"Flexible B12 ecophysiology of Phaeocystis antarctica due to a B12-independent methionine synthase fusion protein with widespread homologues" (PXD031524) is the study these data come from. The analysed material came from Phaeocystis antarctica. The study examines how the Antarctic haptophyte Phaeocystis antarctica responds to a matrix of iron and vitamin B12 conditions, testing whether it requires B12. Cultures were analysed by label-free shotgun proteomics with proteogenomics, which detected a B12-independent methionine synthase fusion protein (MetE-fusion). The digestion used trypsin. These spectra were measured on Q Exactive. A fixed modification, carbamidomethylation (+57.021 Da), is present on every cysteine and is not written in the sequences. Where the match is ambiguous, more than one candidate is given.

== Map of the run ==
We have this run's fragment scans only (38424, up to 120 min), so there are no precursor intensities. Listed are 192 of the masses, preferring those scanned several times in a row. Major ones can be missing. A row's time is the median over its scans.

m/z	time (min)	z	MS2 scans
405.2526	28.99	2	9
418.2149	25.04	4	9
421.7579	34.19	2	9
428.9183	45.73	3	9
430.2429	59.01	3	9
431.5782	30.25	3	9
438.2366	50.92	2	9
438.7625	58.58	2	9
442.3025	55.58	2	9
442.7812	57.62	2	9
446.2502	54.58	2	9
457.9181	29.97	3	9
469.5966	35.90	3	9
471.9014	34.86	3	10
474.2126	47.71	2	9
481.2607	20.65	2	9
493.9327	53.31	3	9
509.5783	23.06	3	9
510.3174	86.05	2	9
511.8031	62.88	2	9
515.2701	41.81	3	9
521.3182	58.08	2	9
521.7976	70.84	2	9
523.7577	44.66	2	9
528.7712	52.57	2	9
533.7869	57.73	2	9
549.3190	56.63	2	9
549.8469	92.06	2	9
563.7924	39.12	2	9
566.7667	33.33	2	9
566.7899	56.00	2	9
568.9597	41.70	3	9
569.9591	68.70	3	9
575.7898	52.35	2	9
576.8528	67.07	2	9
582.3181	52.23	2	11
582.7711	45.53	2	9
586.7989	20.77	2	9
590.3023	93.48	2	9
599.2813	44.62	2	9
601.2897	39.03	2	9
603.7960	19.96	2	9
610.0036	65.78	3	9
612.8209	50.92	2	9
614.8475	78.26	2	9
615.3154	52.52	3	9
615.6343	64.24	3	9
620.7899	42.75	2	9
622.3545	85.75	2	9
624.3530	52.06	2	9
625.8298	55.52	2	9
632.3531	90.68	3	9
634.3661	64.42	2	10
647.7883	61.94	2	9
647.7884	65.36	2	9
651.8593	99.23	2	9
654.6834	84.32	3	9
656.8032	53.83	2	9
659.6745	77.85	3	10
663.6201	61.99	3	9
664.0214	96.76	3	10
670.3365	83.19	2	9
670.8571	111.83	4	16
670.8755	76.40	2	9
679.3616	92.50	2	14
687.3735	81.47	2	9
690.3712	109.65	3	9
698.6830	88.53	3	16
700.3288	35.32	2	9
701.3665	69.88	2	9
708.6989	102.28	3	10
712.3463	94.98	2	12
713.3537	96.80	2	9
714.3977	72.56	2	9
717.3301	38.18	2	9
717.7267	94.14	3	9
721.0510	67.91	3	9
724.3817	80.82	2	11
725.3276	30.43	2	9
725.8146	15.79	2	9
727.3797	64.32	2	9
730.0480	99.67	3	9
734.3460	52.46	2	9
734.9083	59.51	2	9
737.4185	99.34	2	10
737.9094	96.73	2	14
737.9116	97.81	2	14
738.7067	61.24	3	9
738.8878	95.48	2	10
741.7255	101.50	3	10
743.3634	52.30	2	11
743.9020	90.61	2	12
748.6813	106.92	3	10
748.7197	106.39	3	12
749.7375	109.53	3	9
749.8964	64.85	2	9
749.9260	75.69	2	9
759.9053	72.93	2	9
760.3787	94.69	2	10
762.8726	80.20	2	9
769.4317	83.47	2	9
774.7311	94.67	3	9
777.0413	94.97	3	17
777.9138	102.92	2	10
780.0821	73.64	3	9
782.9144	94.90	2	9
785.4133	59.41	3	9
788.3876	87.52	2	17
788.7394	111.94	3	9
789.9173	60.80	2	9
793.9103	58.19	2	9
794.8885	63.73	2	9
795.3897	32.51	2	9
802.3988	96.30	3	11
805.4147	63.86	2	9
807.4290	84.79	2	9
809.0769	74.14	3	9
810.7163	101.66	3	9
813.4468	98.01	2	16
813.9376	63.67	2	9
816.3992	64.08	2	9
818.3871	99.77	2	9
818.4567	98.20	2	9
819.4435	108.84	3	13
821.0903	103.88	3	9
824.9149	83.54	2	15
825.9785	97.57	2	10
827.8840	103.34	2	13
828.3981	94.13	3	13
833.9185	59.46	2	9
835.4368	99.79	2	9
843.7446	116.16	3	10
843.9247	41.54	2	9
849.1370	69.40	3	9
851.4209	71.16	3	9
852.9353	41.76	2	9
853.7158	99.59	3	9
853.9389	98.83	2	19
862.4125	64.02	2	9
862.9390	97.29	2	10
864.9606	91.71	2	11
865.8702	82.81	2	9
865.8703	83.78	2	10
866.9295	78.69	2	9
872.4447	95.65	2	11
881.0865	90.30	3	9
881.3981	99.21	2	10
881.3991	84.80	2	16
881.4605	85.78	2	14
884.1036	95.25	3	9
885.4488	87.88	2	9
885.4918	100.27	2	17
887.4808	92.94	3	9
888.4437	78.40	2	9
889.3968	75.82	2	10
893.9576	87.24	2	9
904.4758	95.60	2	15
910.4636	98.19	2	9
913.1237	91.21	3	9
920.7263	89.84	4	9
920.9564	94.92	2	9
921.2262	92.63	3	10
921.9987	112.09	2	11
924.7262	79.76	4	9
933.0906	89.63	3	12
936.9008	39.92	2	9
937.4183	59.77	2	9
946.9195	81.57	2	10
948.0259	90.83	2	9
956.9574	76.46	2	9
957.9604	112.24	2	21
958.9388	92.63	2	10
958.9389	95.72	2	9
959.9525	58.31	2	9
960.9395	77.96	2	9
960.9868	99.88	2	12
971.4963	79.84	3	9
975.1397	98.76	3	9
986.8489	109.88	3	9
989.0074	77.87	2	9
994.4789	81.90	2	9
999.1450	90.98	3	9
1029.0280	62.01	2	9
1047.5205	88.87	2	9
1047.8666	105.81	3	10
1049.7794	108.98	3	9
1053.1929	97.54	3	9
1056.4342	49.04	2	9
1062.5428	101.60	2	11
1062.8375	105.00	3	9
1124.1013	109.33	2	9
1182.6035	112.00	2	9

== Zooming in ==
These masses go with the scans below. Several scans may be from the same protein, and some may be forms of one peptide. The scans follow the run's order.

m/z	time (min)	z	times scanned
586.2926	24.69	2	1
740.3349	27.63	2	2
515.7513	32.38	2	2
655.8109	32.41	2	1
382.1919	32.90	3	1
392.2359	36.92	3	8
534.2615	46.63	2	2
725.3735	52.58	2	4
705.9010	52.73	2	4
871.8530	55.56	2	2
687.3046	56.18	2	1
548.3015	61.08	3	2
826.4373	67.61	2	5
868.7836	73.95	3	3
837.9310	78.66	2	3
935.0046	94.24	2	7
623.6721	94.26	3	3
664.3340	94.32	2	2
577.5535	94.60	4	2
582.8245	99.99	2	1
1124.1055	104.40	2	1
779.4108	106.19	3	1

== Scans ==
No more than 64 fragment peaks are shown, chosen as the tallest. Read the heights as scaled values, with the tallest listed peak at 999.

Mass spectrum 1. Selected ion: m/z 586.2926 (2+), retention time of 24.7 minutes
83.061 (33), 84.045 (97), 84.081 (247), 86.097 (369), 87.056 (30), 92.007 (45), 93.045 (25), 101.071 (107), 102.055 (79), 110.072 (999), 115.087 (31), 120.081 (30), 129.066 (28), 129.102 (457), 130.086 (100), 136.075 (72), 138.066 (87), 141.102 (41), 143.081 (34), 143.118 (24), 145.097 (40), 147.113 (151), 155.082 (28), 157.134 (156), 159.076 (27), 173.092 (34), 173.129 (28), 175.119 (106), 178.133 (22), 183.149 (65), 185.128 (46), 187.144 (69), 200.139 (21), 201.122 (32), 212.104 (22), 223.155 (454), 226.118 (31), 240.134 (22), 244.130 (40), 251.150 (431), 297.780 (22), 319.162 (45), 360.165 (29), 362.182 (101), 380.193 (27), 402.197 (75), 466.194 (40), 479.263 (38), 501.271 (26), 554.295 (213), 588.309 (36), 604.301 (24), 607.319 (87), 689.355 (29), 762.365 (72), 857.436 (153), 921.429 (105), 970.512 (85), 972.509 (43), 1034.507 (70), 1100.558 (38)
What it could be:
1. HLEVQVM[Oxidation]GDK (confident, 99%)
From: Acetyl-CoA carboxylase (PANT1444_LOCUS14218, A0A7S0HNJ0)
Peak identities:
147.113 → y1
319.162 → y3
466.194 → y4
921.429 → y8
1034.507 → y9
251.150 → b2
380.193 → b3
479.263 → b4
607.319 → b5
129.102 → y1-18
130.086 → y1-17
244.130 → y2-18
402.197 → y4-64
857.436 → y8-64
362.182 → b3-18
689.355 → b6-17
223.155 → a2
554.295 → p-64^2+
84.045 → immonium E-18
84.081 → immonium K-17
86.097 → immonium L/I
101.071 → immonium Q
102.055 → immonium E
110.072 → immonium H

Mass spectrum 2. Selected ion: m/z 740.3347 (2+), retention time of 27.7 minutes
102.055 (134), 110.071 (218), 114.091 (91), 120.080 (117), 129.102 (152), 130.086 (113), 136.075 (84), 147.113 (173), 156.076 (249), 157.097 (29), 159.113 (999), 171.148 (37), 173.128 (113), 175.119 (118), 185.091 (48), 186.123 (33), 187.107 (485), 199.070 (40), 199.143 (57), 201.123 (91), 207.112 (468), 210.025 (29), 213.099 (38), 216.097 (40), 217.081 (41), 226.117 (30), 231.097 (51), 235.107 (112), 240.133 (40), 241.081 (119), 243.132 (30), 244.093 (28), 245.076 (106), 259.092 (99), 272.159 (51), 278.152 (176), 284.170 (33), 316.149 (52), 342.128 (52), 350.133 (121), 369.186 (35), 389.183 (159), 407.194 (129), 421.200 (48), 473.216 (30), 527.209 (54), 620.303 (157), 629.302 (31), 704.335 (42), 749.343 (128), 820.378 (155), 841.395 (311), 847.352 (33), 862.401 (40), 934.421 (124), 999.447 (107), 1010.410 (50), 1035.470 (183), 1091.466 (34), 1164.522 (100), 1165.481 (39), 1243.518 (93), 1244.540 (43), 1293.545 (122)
What it could be:
1. SVEETNAENVEMK (confident, 99%)
From: Ammonium transporter (PANT1444_LOCUS16643, A0A7S0F352)
Peak identities:
147.113 → y1
278.152 → y2
407.194 → y3
620.303 → y5
749.343 → y6
820.378 → y7
934.421 → y8
1035.470 → y9
1164.522 → y10
1293.545 → y11
187.107 → b2
316.149 → b3
129.102 → y1-18
130.086 → y1-17
389.183 → y3-18
159.113 → a2
216.097 → int(TN)
231.097 → int(ET)
241.081 → int(EE-18)
244.093 → int(EN)
259.092 → int(EE)
102.055 → immonium E

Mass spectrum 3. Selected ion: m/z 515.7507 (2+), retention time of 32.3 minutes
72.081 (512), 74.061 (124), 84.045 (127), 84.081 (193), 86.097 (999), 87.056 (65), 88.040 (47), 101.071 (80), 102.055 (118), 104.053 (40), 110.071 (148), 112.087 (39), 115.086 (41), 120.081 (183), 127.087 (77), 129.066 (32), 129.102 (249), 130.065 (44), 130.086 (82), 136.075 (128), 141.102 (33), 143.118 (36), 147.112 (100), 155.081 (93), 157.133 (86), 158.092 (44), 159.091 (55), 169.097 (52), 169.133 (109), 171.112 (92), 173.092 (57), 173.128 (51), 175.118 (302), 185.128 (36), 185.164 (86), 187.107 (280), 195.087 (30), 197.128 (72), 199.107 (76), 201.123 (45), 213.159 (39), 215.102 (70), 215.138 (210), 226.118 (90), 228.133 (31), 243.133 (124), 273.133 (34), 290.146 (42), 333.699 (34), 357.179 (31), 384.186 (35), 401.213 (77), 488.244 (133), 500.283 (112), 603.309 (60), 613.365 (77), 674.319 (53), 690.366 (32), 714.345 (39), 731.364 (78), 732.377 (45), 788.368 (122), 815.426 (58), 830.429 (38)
What it could be:
1. LENWSPER (confident, 99%)
From: Acetyl-CoA carboxylase (PANT1444_LOCUS14218, A0A7S0HNJ0)
Peak identities:
175.118 → y1
401.213 → y3
488.244 → y4
674.319 → y5
788.368 → y6
243.133 → b2
357.179 → b3
158.092 → y1-17
384.186 → y3-17
215.138 → a2
84.045 → immonium E-18
86.097 → immonium L/I
87.056 → immonium N
102.055 → immonium E
112.087 → immonium R-17
159.091 → immonium W

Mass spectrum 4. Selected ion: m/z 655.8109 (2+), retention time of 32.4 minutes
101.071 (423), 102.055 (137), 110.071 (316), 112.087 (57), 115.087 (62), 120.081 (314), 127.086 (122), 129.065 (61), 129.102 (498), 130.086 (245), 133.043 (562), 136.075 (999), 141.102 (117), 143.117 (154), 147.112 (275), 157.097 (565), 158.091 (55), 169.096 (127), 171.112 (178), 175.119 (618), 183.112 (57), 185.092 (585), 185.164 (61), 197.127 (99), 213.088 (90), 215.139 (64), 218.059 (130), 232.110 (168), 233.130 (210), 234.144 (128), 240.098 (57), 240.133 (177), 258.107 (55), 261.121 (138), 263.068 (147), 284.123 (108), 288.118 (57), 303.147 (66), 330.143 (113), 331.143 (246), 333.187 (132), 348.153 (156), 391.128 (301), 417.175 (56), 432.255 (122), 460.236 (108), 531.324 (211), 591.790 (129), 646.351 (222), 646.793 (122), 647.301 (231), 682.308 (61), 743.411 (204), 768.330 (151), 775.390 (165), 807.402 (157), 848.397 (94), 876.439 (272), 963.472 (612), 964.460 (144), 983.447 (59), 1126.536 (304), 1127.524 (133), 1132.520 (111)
What it could be:
1. SPYSTEDVVSAR (confident, 99%)
From: Ankyrin repeat domain-containing protein (PANT1444_LOCUS15261, A0A7S0F0X8)
Peak identities:
175.119 → y1
333.187 → y3
432.255 → y4
531.324 → y5
646.351 → y6
775.390 → y7
876.439 → y8
963.472 → y9
1126.536 → y10
185.092 → b2
348.153 → b3
158.091 → y1-17
330.143 → b3-18
417.175 → b4-18
157.097 → a2
647.301 → p-17^2+
233.130 → int(PY-28)
261.121 → int(PY)
102.055 → immonium E
112.087 → immonium R-17
136.075 → immonium Y

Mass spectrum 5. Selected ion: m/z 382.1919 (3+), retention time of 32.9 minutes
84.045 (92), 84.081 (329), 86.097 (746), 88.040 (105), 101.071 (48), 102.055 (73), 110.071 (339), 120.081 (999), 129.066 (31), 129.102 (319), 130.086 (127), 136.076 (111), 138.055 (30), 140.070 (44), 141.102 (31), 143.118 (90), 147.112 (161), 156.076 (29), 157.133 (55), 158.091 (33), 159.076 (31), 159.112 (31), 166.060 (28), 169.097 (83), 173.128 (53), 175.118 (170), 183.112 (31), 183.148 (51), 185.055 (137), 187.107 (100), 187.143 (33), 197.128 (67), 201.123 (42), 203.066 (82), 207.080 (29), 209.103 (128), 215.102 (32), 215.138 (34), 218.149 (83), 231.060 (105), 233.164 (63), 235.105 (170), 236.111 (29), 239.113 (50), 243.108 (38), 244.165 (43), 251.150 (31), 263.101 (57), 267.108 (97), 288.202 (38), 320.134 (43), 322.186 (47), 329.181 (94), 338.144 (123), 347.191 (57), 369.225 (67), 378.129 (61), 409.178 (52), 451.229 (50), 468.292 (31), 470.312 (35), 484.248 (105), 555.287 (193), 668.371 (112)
What it could be:
1. VDDFLAHEAK (likely, 75%)
Peak identities:
147.112 → y1
218.149 → y2
347.191 → y3
484.248 → y4
555.287 → y5
668.371 → y6
215.102 → b2
129.102 → y1-18
130.086 → y1-17
201.123 → y2-17
329.181 → y3-18
187.107 → a2
203.066 → int(DD-28)
209.103 → int(AH)
231.060 → int(DD)
235.105 → int(DF-28)
239.113 → int(HE-28)
263.101 → int(DF)
267.108 → int(HE)
320.134 → int(AHE-18)
322.186 → int(LAH)
338.144 → int(AHE)
378.129 → int(DDF)
451.229 → int(LAHE)
84.045 → immonium E-18
84.081 → immonium K-17
86.097 → immonium L/I
88.040 → immonium D
102.055 → immonium E
110.071 → immonium H
120.081 → immonium F

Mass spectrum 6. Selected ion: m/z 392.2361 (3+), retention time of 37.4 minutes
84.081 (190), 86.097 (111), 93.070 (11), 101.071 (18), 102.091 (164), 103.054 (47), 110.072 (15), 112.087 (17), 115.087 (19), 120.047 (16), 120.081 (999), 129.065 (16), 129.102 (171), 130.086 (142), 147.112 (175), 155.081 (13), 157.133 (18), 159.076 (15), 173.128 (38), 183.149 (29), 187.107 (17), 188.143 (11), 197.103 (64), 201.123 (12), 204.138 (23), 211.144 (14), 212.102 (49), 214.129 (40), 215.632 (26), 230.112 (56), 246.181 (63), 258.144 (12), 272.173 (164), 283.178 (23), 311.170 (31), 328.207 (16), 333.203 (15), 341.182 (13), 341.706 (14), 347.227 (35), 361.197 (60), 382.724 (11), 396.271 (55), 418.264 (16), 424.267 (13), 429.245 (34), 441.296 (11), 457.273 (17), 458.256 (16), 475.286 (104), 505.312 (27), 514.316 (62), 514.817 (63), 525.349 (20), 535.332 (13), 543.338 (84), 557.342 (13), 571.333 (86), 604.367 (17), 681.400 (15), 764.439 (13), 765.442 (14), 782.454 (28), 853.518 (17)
What it could be:
1. MARVIVITSGK (possible, 60%)
From: Putative septum site-determining protein MinD (minD, G9FIB2), if the peptide is right
Peak identities:
147.112 → y1
204.138 → y2
604.367 → y6
458.256 → b4
571.333 → b5
129.102 → y1-18
130.086 → y1-17
187.107 → y2-17
84.081 → immonium K-17
86.097 → immonium L/I
112.087 → immonium R-17

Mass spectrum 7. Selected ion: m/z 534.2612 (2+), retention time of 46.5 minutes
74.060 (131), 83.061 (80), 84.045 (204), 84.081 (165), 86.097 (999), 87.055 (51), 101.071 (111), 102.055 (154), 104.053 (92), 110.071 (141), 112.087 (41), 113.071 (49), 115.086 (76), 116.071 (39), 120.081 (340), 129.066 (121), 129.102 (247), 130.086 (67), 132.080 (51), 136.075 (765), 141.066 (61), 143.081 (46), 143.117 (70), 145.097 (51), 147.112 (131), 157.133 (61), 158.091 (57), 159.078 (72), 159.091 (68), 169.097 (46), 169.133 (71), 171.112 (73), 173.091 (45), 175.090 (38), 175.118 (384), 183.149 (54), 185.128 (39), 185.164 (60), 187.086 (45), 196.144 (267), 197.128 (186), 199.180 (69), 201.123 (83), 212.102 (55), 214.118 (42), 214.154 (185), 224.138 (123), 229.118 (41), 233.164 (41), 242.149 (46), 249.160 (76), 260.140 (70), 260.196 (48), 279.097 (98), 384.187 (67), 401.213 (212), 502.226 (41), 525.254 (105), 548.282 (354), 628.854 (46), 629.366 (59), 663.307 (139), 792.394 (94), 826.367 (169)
What it could be:
1. QLYDFPER (confident, 99%)
From: Acetyl-CoA carboxylase (PANT1444_LOCUS14218, A0A7S0HNJ0)
Peak identities:
175.118 → y1
401.213 → y3
548.282 → y4
663.307 → y5
826.367 → y6
242.149 → b2
158.091 → y1-17
384.187 → y3-17
224.138 → b2-18
502.226 → b4-18
101.071 → a1
214.154 → a2
525.254 → p-18^2+
279.097 → int(YD)
84.045 → immonium E-18
86.097 → immonium L/I
102.055 → immonium E
112.087 → immonium R-17
120.081 → immonium F
136.075 → immonium Y

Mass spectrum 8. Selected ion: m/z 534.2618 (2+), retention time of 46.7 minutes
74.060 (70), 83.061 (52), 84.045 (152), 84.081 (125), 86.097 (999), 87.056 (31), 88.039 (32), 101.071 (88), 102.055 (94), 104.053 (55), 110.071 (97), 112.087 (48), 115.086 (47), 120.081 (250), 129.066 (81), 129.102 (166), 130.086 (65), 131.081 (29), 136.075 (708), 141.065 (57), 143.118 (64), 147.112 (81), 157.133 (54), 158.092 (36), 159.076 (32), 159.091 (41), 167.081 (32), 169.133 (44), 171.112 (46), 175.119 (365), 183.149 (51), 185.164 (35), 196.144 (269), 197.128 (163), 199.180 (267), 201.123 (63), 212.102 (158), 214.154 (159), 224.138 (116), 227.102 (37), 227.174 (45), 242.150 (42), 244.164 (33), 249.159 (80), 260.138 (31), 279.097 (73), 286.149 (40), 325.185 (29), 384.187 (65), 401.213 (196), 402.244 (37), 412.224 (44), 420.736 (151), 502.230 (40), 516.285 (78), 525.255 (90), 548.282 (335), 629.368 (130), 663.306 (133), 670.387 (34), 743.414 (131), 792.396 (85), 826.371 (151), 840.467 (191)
The same precursor as scan 7 and at about the same time. Shared peaks include that scan's b2, y1, y3, y4, y5 and y6.
What it could be:
1. QLYDFPER (confident, 99%)
From: Acetyl-CoA carboxylase (PANT1444_LOCUS14218, A0A7S0HNJ0)
Peak identities:
175.119 → y1
401.213 → y3
548.282 → y4
663.306 → y5
826.371 → y6
242.150 → b2
158.092 → y1-17
286.149 → y2-18
384.187 → y3-17
224.138 → b2-18
502.230 → b4-18
101.071 → a1
214.154 → a2
525.255 → p-18^2+
227.102 → int(PE)
279.097 → int(YD)
84.045 → immonium E-18
86.097 → immonium L/I
88.039 → immonium D
102.055 → immonium E
112.087 → immonium R-17
120.081 → immonium F
136.075 → immonium Y

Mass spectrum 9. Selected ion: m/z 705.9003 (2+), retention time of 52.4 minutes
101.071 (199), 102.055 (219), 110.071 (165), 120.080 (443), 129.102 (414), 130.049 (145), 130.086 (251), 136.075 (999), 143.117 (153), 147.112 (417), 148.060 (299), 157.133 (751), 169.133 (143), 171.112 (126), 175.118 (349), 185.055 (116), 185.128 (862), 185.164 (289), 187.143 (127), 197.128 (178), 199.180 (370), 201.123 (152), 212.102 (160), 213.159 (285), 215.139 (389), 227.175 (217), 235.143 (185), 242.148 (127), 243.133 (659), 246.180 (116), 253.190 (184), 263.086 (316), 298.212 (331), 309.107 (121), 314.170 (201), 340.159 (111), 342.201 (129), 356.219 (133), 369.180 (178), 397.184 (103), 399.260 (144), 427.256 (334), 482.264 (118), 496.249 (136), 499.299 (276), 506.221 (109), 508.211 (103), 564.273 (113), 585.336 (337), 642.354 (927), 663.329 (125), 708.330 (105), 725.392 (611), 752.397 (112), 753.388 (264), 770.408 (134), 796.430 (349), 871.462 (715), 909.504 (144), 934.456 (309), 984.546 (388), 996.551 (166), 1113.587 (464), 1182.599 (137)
What it could be:
1. ALIELTQGPNQVK (confident, 99%)
From: Uncharacterized protein (PANT1444_LOCUS11869, A0A7S0HR61)
Peak identities:
147.112 → y1
246.180 → y2
585.336 → y5
642.354 → y6
770.408 → y7
871.462 → y8
984.546 → y9
1113.587 → y10
185.128 → b2
298.212 → b3
427.256 → b4
129.102 → y1-18
130.086 → y1-17
753.388 → y7-17
157.133 → a2
399.260 → a4
340.159 → int(PNQ)
356.219 → int(LIE)
397.184 → int(QGPN)
101.071 → immonium Q
102.055 → immonium E

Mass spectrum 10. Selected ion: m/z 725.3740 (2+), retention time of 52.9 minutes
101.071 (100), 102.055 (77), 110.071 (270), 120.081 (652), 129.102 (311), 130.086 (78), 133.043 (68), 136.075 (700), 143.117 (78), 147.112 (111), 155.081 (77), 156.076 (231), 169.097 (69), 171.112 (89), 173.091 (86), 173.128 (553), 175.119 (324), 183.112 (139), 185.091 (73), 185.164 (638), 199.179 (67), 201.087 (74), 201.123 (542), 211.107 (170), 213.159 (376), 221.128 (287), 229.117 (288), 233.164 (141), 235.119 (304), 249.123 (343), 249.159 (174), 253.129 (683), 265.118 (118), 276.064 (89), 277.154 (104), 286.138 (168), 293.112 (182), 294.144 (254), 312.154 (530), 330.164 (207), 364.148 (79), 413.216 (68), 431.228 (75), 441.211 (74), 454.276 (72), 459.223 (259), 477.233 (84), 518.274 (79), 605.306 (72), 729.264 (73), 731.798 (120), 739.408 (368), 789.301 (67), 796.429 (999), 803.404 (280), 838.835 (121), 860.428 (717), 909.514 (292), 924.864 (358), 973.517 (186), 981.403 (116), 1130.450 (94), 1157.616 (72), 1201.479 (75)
What it could be:
1. EVTFIGPTSPVM[Oxidation]R (confident, 99%)
From: Acetyl-CoA carboxylase (PANT1444_LOCUS14218, A0A7S0HNJ0)
Peak identities:
175.119 → y1
518.274 → y4
605.306 → y5
803.404 → y7
860.428 → y8
973.517 → y9
229.117 → b2
330.164 → b3
477.233 → b4
454.276 → y4-64
739.408 → y7-64
796.429 → y8-64
909.514 → y9-64
211.107 → b2-18
312.154 → b3-18
459.223 → b4-18
102.055 → a1
201.123 → a2
286.138 → int(PTS)
120.081 → immonium F

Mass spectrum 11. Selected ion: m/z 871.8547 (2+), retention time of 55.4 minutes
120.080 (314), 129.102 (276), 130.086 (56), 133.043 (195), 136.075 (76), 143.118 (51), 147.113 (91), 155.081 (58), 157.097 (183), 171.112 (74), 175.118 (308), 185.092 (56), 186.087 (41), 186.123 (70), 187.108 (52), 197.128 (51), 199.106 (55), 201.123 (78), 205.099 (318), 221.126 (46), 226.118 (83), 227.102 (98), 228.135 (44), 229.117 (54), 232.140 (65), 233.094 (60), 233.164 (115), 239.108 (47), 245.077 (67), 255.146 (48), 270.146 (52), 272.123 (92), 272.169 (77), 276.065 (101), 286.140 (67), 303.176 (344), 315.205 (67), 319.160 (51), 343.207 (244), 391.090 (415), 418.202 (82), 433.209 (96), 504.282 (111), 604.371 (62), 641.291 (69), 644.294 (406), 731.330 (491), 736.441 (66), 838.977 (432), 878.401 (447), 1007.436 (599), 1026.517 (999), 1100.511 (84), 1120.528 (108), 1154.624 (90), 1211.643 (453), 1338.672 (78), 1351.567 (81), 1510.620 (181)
What it could be:
1. TMCDDIEFSPEDAGR (confident, 99%)
From: 2-isopropylmalate synthase (PANT1444_LOCUS5133, A0A7S0E825)
Peak identities:
175.118 → y1
232.140 → y2
303.176 → y3
418.202 → y4
644.294 → y6
731.330 → y7
878.401 → y8
1007.436 → y9
1120.528 → y10
1510.620 → y13
233.094 → b2
205.099 → a2
391.090 → int(CDD)
120.080 → immonium F
133.043 → immonium C(cam)

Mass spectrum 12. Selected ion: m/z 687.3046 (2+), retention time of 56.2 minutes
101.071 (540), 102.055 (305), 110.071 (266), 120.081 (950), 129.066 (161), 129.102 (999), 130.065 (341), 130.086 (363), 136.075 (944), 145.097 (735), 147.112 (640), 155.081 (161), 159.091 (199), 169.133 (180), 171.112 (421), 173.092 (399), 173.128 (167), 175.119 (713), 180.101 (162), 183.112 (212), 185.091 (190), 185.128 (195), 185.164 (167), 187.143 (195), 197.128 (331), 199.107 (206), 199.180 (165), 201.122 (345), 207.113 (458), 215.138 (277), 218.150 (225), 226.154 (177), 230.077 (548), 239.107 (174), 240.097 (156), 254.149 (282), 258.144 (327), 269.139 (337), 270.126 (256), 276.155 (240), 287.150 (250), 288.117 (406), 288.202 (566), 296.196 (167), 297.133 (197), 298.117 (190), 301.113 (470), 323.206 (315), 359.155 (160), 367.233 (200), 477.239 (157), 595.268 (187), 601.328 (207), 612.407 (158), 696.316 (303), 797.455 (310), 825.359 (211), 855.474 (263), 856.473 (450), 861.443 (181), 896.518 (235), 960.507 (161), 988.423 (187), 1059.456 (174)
What it could be:
1. QWAYETFGDEK (confident, 99%)
From: Acetyl-CoA carboxylase (PANT1444_LOCUS14218, A0A7S0HNJ0)
Peak identities:
147.112 → y1
276.155 → y2
595.268 → y5
696.316 → y6
825.359 → y7
988.423 → y8
1059.456 → y9
129.102 → y1-18
130.086 → y1-17
258.144 → y2-18
297.133 → b2-18
298.117 → b2-17
101.071 → a1
287.150 → a2
102.055 → immonium E
120.081 → immonium F
136.075 → immonium Y
159.091 → immonium W

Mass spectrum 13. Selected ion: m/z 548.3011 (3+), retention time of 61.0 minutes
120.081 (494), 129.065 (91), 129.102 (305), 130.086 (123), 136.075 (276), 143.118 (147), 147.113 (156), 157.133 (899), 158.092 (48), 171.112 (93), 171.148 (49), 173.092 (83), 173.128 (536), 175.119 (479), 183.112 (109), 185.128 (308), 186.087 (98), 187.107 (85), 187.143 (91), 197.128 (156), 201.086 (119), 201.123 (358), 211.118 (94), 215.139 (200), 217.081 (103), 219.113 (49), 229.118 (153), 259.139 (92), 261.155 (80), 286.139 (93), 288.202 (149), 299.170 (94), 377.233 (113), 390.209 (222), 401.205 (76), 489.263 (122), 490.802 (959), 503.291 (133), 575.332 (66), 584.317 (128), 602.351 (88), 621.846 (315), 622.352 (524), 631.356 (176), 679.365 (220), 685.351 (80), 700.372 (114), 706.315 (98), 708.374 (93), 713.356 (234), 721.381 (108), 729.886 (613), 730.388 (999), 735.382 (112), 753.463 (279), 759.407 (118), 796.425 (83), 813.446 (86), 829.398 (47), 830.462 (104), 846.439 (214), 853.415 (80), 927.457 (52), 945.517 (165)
What it could be:
1. RLEGQEVDLIDLNK at M+1 (probable, 90%)
From: Putative septum site-determining protein MinD (minD, G9FIB2)
Peak identities:
147.113 → y1
261.155 → y2
489.263 → y4
602.351 → y5
830.462 → y7
584.317 → b5
713.356 → b6
927.457 → b8
129.102 → y1-18
130.086 → y1-17

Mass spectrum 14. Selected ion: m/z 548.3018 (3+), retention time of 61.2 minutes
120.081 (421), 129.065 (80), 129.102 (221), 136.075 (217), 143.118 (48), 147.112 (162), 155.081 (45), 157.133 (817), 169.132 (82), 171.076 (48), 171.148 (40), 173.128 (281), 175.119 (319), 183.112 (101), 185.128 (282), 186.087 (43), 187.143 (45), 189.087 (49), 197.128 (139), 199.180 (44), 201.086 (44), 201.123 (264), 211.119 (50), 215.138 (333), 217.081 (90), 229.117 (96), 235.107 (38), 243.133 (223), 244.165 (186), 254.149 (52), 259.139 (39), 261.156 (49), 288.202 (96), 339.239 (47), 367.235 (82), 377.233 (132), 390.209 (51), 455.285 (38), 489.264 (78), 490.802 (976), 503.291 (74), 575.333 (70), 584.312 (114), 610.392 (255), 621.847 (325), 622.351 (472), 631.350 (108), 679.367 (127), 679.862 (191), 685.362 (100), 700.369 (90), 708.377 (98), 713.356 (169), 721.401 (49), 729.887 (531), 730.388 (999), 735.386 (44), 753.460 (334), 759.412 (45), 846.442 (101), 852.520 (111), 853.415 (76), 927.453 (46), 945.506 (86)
What it could be:
1. RLEGQEVDLIDLNK at M+1 (likely, 75%)
From: Putative septum site-determining protein MinD (minD, G9FIB2), if the peptide is right
Peak identities:
147.112 → y1
261.156 → y2
489.264 → y4
584.312 → b5
713.356 → b6
927.453 → b8
129.102 → y1-18
685.362 → a6

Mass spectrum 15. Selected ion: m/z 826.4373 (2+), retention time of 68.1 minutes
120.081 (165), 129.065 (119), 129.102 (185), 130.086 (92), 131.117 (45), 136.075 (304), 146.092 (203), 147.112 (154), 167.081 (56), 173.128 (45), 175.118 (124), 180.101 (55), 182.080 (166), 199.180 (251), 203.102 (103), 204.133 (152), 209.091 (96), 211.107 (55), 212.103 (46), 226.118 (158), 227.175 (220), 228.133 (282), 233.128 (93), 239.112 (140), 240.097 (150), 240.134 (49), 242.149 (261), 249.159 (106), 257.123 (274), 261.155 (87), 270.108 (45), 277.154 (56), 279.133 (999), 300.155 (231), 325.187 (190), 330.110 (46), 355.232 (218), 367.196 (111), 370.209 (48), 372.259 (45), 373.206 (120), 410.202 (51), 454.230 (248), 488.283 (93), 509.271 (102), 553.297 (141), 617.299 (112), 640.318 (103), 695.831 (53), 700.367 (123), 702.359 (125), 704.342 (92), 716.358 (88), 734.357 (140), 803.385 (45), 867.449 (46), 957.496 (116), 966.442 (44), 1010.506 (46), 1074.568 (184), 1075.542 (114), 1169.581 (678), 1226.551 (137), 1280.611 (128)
What it could be:
1. ILQQPDGSLFVSYGK (confident, 99%)
From: Acetyl-CoA carboxylase (PANT1444_LOCUS14218, A0A7S0HNJ0)
Peak identities:
147.112 → y1
204.133 → y2
367.196 → y3
454.230 → y4
553.297 → y5
700.367 → y6
957.496 → y9
1169.581 → y11
227.175 → b2
355.232 → b3
129.102 → y1-18
130.086 → y1-17
1280.611 → y12-17
640.318 → y12-18^2+
704.342 → y13-18^2+
199.180 → a2
270.108 → int(PDG)
370.209 → int(LQQ)
120.081 → immonium F
136.075 → immonium Y

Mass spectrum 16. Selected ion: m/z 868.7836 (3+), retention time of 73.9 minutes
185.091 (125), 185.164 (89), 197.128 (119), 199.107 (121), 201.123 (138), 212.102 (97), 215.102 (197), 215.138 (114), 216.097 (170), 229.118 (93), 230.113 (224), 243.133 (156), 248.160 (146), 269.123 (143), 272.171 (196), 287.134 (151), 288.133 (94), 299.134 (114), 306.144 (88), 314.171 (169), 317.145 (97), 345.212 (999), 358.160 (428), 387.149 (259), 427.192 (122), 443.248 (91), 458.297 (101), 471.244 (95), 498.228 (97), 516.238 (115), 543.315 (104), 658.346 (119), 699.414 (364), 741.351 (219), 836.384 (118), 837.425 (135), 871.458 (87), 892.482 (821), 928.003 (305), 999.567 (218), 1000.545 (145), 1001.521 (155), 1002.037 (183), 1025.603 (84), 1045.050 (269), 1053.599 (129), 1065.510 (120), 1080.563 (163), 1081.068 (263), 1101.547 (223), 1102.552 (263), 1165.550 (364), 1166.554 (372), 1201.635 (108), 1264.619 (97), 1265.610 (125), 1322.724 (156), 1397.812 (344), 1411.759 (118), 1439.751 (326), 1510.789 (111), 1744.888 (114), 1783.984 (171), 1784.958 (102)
What it could be:
1. SAASQASFAPSSDPVERPITFLPTK (probable, 90%)
From: Acetyl-CoA carboxylase (PANT1444_LOCUS14218, A0A7S0HNJ0)
Peak identities:
248.160 → y2
345.212 → y3
458.297 → y4
1397.812 → y12
699.414 → y12^2+
892.482 → y16^2+
928.003 → y17^2+
1045.050 → y19^2+
1080.563 → y20^2+
230.113 → b3
317.145 → b4
516.238 → b6
212.102 → b3-18
299.134 → b4-18
427.192 → b5-18
498.228 → b6-18
836.384 → b17-17^2+
1065.510 → b21-17^2+
185.091 → int(PS)
197.128 → int(PV)
199.107 → int(PT)
201.123 → int(VE-28)
215.138 → int(IT)
216.097 → int(SQ)
229.118 → int(VE)
269.123 → int(ASQ-18)
287.134 → int(ASQ)
288.133 → int(ASF-18)
306.144 → int(ASF)
387.149 → int(PSSD)
1081.068 → y20^2+ iso1

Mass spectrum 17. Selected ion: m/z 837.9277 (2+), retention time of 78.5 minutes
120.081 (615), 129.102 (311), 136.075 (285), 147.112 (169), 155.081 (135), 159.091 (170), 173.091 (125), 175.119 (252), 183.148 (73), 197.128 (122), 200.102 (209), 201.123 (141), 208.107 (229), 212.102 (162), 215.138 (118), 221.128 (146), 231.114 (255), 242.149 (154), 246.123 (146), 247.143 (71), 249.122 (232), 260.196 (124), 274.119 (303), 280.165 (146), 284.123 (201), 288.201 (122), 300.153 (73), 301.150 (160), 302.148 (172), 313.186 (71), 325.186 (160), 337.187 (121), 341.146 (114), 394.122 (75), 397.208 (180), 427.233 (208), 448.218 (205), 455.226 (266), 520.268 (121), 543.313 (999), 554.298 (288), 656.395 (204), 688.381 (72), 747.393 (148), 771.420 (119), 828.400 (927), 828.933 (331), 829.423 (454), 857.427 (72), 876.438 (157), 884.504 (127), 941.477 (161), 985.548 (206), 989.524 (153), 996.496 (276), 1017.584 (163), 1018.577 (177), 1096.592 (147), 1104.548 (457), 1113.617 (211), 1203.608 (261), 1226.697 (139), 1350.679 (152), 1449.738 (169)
What it could be:
1. QPVFVYIPPCGELR (probable, 90%)
From: Acetyl-CoA carboxylase (PANT1444_LOCUS14218, A0A7S0HNJ0)
Peak identities:
175.119 → y1
288.201 → y2
828.400 → y7
941.477 → y8
1104.548 → y9
1203.608 → y10
1350.679 → y11
1449.738 → y12
325.186 → b3
208.107 → b2-18
455.226 → b4-17
554.298 → b5-17
828.933 → p-18^2+
829.423 → p-17^2+
300.153 → int(GEL)
120.081 → immonium F
136.075 → immonium Y

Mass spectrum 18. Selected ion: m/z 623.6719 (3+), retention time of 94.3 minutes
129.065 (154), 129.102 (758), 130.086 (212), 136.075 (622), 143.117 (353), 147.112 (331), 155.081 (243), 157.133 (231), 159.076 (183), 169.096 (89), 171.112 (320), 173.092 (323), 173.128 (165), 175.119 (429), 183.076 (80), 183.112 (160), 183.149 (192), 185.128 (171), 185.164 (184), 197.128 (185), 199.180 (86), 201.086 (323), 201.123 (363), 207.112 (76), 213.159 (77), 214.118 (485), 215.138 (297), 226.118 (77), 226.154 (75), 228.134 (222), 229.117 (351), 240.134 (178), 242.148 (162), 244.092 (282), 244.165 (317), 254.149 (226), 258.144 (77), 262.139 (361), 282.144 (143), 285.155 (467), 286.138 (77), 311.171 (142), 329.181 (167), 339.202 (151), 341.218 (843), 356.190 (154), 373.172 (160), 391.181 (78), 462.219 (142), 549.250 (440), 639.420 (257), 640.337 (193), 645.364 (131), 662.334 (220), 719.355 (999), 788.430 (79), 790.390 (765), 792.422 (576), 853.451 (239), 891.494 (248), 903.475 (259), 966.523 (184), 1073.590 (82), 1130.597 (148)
What it could be:
1. VNAVGAQVGGLLAGLSAEDK (confident, 99%)
From: Acetyl-CoA carboxylase (PANT1444_LOCUS14218, A0A7S0HNJ0)
Peak identities:
147.112 → y1
262.139 → y2
391.181 → y3
462.219 → y4
549.250 → y5
662.334 → y6
719.355 → y7
790.390 → y8
903.475 → y9
1073.590 → y11
1130.597 → y12
214.118 → b2
285.155 → b3
640.337 → b7
853.451 → b10
129.102 → y1-18
130.086 → y1-17
373.172 → y3-18
228.134 → int(AVG)
240.134 → int(GLS-18)
242.148 → int(LAG)
258.144 → int(GLS)
329.181 → int(AGLS)
341.218 → int(GGLL)
356.190 → int(VGAQ)

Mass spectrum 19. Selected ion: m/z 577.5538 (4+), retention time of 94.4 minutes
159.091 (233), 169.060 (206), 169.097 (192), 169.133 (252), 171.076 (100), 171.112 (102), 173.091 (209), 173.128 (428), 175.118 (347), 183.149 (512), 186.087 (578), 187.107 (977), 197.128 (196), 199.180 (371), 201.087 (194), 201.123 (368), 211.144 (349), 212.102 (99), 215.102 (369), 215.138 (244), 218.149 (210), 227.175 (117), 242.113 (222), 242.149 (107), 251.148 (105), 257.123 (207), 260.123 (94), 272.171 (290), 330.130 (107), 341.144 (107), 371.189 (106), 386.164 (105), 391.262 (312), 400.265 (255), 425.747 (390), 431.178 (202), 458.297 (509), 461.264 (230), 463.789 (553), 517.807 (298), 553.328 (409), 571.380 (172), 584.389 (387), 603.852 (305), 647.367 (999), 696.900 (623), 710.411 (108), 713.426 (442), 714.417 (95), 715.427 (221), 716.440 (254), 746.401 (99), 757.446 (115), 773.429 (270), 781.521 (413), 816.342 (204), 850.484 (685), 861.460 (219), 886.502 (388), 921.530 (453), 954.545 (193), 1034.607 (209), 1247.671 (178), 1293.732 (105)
What it could be:
1. ANAESLDDVVSTALAHEALKPR (confident, 99%)
From: Acetyl-CoA carboxylase (PANT1444_LOCUS14218, A0A7S0HNJ0)
Peak identities:
175.118 → y1
272.171 → y2
400.265 → y3
584.389 → y5
713.426 → y6
850.484 → y7
425.747 → y7^2+
921.530 → y8
461.264 → y8^2+
1034.607 → y9
517.807 → y9^2+
553.328 → y10^2+
603.852 → y11^2+
1293.732 → y12
647.367 → y12^2+
696.900 → y13^2+
861.460 → y16^2+
186.087 → b2
257.123 → b3
386.164 → b4
816.342 → b8
169.060 → b2-17
169.097 → int(VS-18)
173.091 → int(TA)
173.128 → int(SL-28)
187.107 → int(VS)
201.087 → int(AE)
201.123 → int(SL)
215.102 → int(DV)
242.113 → int(STA-18)
260.123 → int(STA)
330.130 → int(DDV)
431.178 → int(SLDD)

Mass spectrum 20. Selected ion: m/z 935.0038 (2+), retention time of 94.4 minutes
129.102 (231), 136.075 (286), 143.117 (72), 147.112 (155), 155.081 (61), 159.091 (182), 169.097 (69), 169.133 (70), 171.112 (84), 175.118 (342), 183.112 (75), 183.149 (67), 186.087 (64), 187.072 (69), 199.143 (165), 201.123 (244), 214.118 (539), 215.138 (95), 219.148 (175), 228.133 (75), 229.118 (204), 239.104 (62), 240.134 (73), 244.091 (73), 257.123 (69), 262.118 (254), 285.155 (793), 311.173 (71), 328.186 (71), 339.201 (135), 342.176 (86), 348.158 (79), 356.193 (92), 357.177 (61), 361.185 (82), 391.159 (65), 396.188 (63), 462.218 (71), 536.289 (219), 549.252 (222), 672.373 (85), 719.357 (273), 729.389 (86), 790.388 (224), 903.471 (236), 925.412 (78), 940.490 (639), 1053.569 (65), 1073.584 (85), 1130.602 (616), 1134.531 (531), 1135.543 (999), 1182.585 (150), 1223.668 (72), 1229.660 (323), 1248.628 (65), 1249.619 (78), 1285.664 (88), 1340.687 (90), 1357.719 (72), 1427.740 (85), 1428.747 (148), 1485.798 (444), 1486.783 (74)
The same neutral mass as scan 18, in a different charge state and at about the same time. Shared peaks include scan 18's y1, y4, y5, y7, y8, y9, y11 and y12.
What it could be:
1. VNAVGAQVGGLLAGLSAEDK (confident, 99%)
From: Acetyl-CoA carboxylase (PANT1444_LOCUS14218, A0A7S0HNJ0)
Peak identities:
147.112 → y1
462.218 → y4
549.252 → y5
719.357 → y7
790.388 → y8
903.471 → y9
1073.584 → y11
1130.602 → y12
1229.660 → y13
1357.719 → y14
1428.747 → y15
1485.798 → y16
214.118 → b2
285.155 → b3
129.102 → y1-18
1340.687 → y14-17
228.133 → int(AVG)
257.123 → int(GAQ)
342.176 → int(NAVG)
356.193 → int(VGAQ)

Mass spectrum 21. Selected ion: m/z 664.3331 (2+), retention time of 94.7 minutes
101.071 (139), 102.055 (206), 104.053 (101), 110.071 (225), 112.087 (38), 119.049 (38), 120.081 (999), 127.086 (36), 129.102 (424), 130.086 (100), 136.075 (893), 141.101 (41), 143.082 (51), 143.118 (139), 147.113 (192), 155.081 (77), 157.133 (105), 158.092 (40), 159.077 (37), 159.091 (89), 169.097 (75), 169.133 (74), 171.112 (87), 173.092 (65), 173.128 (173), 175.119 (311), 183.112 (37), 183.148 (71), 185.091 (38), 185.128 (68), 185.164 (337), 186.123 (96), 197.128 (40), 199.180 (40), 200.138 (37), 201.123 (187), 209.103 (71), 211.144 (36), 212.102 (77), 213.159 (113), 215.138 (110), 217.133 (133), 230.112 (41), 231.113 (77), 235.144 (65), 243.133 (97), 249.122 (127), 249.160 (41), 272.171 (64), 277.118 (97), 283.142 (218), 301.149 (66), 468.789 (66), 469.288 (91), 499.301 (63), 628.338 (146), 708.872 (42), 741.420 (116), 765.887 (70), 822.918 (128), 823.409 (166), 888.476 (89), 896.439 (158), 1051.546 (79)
What it could be:
1. EFYFLELNPR (probable, 90%)
From: Acetyl-CoA carboxylase (PANT1444_LOCUS14218, A0A7S0HNJ0)
Peak identities:
175.119 → y1
272.171 → y2
499.301 → y4
628.338 → y5
741.420 → y6
888.476 → y7
1051.546 → y8
277.118 → b2
158.092 → y1-17
102.055 → a1
249.122 → a2
112.087 → immonium R-17
120.081 → immonium F
136.075 → immonium Y

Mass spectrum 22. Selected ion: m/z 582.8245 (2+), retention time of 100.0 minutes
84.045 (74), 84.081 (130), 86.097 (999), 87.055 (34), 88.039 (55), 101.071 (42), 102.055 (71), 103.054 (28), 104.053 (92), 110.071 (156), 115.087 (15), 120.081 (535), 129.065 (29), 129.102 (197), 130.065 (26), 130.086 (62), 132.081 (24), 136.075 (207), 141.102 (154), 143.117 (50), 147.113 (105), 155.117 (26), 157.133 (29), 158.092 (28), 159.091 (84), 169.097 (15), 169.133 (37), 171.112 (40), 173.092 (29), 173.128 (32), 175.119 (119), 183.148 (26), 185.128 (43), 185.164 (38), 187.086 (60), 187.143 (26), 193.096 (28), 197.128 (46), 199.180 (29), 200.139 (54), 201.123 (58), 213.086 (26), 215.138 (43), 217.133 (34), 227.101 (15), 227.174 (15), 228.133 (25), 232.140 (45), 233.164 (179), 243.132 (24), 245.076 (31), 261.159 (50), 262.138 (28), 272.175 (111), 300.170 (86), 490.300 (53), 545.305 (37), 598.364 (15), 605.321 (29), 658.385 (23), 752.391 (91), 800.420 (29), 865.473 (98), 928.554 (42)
What it could be:
1. LWIFDTTLR (confident, 98%)
From: 2-isopropylmalate synthase (PANT1444_LOCUS5133, A0A7S0E825)
Peak identities:
175.119 → y1
490.300 → y4
605.321 → y5
752.391 → y6
865.473 → y7
300.170 → b2
158.092 → y1-17
272.175 → a2
187.143 → int(TL-28)
197.128 → int(TL-18)
215.138 → int(TL)
233.164 → int(IF-28)
261.159 → int(IF)
86.097 → immonium L/I
88.039 → immonium D
120.081 → immonium F
159.091 → immonium W

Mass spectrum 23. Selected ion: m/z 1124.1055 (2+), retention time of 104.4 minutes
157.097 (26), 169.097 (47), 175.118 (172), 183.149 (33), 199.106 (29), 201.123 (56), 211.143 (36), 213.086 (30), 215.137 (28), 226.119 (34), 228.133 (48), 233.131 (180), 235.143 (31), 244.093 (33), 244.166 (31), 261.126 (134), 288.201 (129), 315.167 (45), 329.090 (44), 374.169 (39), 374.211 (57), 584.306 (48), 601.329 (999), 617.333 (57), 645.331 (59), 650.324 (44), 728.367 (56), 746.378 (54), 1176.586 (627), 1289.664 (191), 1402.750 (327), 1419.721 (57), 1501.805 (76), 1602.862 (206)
What it could be:
1. M[Oxidation]ILDGVTVLLPTVYDPSELR (probable, 90%)
From: Acetyl-CoA carboxylase (PANT1444_LOCUS14218, A0A7S0HNJ0)
Peak identities:
175.118 → y1
288.201 → y2
601.329 → y5
1176.586 → y10
1289.664 → y11
1402.750 → y12
1501.805 → y13
1602.862 → y14
261.126 → b2
374.211 → b3
645.331 → b6
746.378 → b7
584.306 → y5-17
728.367 → b7-18
233.131 → a2
617.333 → a6
157.097 → int(GV)
183.149 → int(LP-28)
199.106 → int(PT)
201.123 → int(VT)
211.143 → int(LP)
213.086 → int(DP)

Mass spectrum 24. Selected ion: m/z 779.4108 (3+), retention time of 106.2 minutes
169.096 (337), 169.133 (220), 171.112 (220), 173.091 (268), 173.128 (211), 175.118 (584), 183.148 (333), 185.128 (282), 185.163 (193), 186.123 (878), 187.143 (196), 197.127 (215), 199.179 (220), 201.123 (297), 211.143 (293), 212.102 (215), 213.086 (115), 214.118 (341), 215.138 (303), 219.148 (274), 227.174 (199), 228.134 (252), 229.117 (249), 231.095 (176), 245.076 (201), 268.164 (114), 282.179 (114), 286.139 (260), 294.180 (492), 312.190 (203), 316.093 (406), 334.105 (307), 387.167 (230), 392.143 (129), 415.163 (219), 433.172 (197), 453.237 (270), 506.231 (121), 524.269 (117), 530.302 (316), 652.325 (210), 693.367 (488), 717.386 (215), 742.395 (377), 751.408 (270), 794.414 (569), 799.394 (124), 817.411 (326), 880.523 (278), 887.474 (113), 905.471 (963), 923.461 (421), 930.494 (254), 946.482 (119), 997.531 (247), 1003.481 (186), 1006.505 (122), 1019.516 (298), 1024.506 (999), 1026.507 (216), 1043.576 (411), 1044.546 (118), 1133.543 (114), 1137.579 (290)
What it could be:
1. EGM[Oxidation]VVTLAPLTAITETYANGLR (probable, 90%)
From: Acetyl-CoA carboxylase (PANT1444_LOCUS14218, A0A7S0HNJ0)
Peak identities:
175.118 → y1
530.302 → y5
693.367 → y6
794.414 → y7
923.461 → y8
1024.506 → y9
1137.579 → y10
717.386 → y20^3+
334.105 → b3
433.172 → b4
817.411 → b8
1006.505 → y9-18
751.408 → y14-18^2+
316.093 → b3-18
415.163 → b4-18
799.394 → b8-18
282.179 → int(LAP)
294.180 → int(PLT-18)
312.190 → int(PLT)
Likely co-fragmented peptide: NVFDEIIDEATANPGVQTFEK [z=3] - b2 214.118, y4 524.269, y5 652.325, y8 905.471, y9 1019.516

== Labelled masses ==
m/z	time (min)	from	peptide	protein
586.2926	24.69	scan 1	HLEVQVM[Oxidation]GDK	Acetyl-CoA carboxylase (A0A7S0HNJ0)
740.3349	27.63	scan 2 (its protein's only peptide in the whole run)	SVEETNAENVEMK	Ammonium transporter (A0A7S0F352) (rests on one peptide)
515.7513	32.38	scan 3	LENWSPER	Acetyl-CoA carboxylase (A0A7S0HNJ0)
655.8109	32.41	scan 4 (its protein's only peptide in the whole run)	SPYSTEDVVSAR	Ankyrin repeat domain-containing protein (A0A7S0F0X8) (rests on one peptide)
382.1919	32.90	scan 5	VDDFLAHEAK (uncertain)	-
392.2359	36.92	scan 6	MARVIVITSGK (uncertain)	minD, if the peptide is right
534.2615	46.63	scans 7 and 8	QLYDFPER	Acetyl-CoA carboxylase (A0A7S0HNJ0)
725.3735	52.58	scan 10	EVTFIGPTSPVM[Oxidation]R	Acetyl-CoA carboxylase (A0A7S0HNJ0)
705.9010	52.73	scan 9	ALIELTQGPNQVK	Uncharacterized protein (A0A7S0HR61)
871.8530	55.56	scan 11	TMCDDIEFSPEDAGR	2-isopropylmalate synthase (A0A7S0E825)
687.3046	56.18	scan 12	QWAYETFGDEK	Acetyl-CoA carboxylase (A0A7S0HNJ0)
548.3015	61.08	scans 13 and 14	RLEGQEVDLIDLNK at M+1	minD
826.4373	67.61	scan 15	ILQQPDGSLFVSYGK	Acetyl-CoA carboxylase (A0A7S0HNJ0)
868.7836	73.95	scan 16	SAASQASFAPSSDPVERPITFLPTK	Acetyl-CoA carboxylase (A0A7S0HNJ0)
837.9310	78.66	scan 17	QPVFVYIPPCGELR	Acetyl-CoA carboxylase (A0A7S0HNJ0)
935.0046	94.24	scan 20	VNAVGAQVGGLLAGLSAEDK	Acetyl-CoA carboxylase (A0A7S0HNJ0)
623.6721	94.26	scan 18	VNAVGAQVGGLLAGLSAEDK	Acetyl-CoA carboxylase (A0A7S0HNJ0)
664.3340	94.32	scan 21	EFYFLELNPR	Acetyl-CoA carboxylase (A0A7S0HNJ0)
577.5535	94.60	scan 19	ANAESLDDVVSTALAHEALKPR	Acetyl-CoA carboxylase (A0A7S0HNJ0)
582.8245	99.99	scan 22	LWIFDTTLR	2-isopropylmalate synthase (A0A7S0E825)
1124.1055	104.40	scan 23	M[Oxidation]ILDGVTVLLPTVYDPSELR	Acetyl-CoA carboxylase (A0A7S0HNJ0)
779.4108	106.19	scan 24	EGM[Oxidation]VVTLAPLTAITETYANGLR	Acetyl-CoA carboxylase (A0A7S0HNJ0)

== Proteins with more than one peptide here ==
- Scans 1, 3, 7, 8, 10, 12, 15, 16, 17, 18, 19, 20, 21, 23 and 24: 13 peptides of Acetyl-CoA carboxylase (PANT1444_LOCUS14218, A0A7S0HNJ0). These scans cover residues 131-141, 224-236, 349-358, 425-434, 700-714, 730-749, 949-970, 1007-1028, 1038-1045, 1300-1307, 1807-1831, 1978-1991 and 2186-2205 of its 2212 residues.
- Scans 11 and 22: 2 peptides of 2-isopropylmalate synthase (PANT1444_LOCUS5133, A0A7S0E825). These scans cover residues 48-56 and 184-198 of its 612 residues.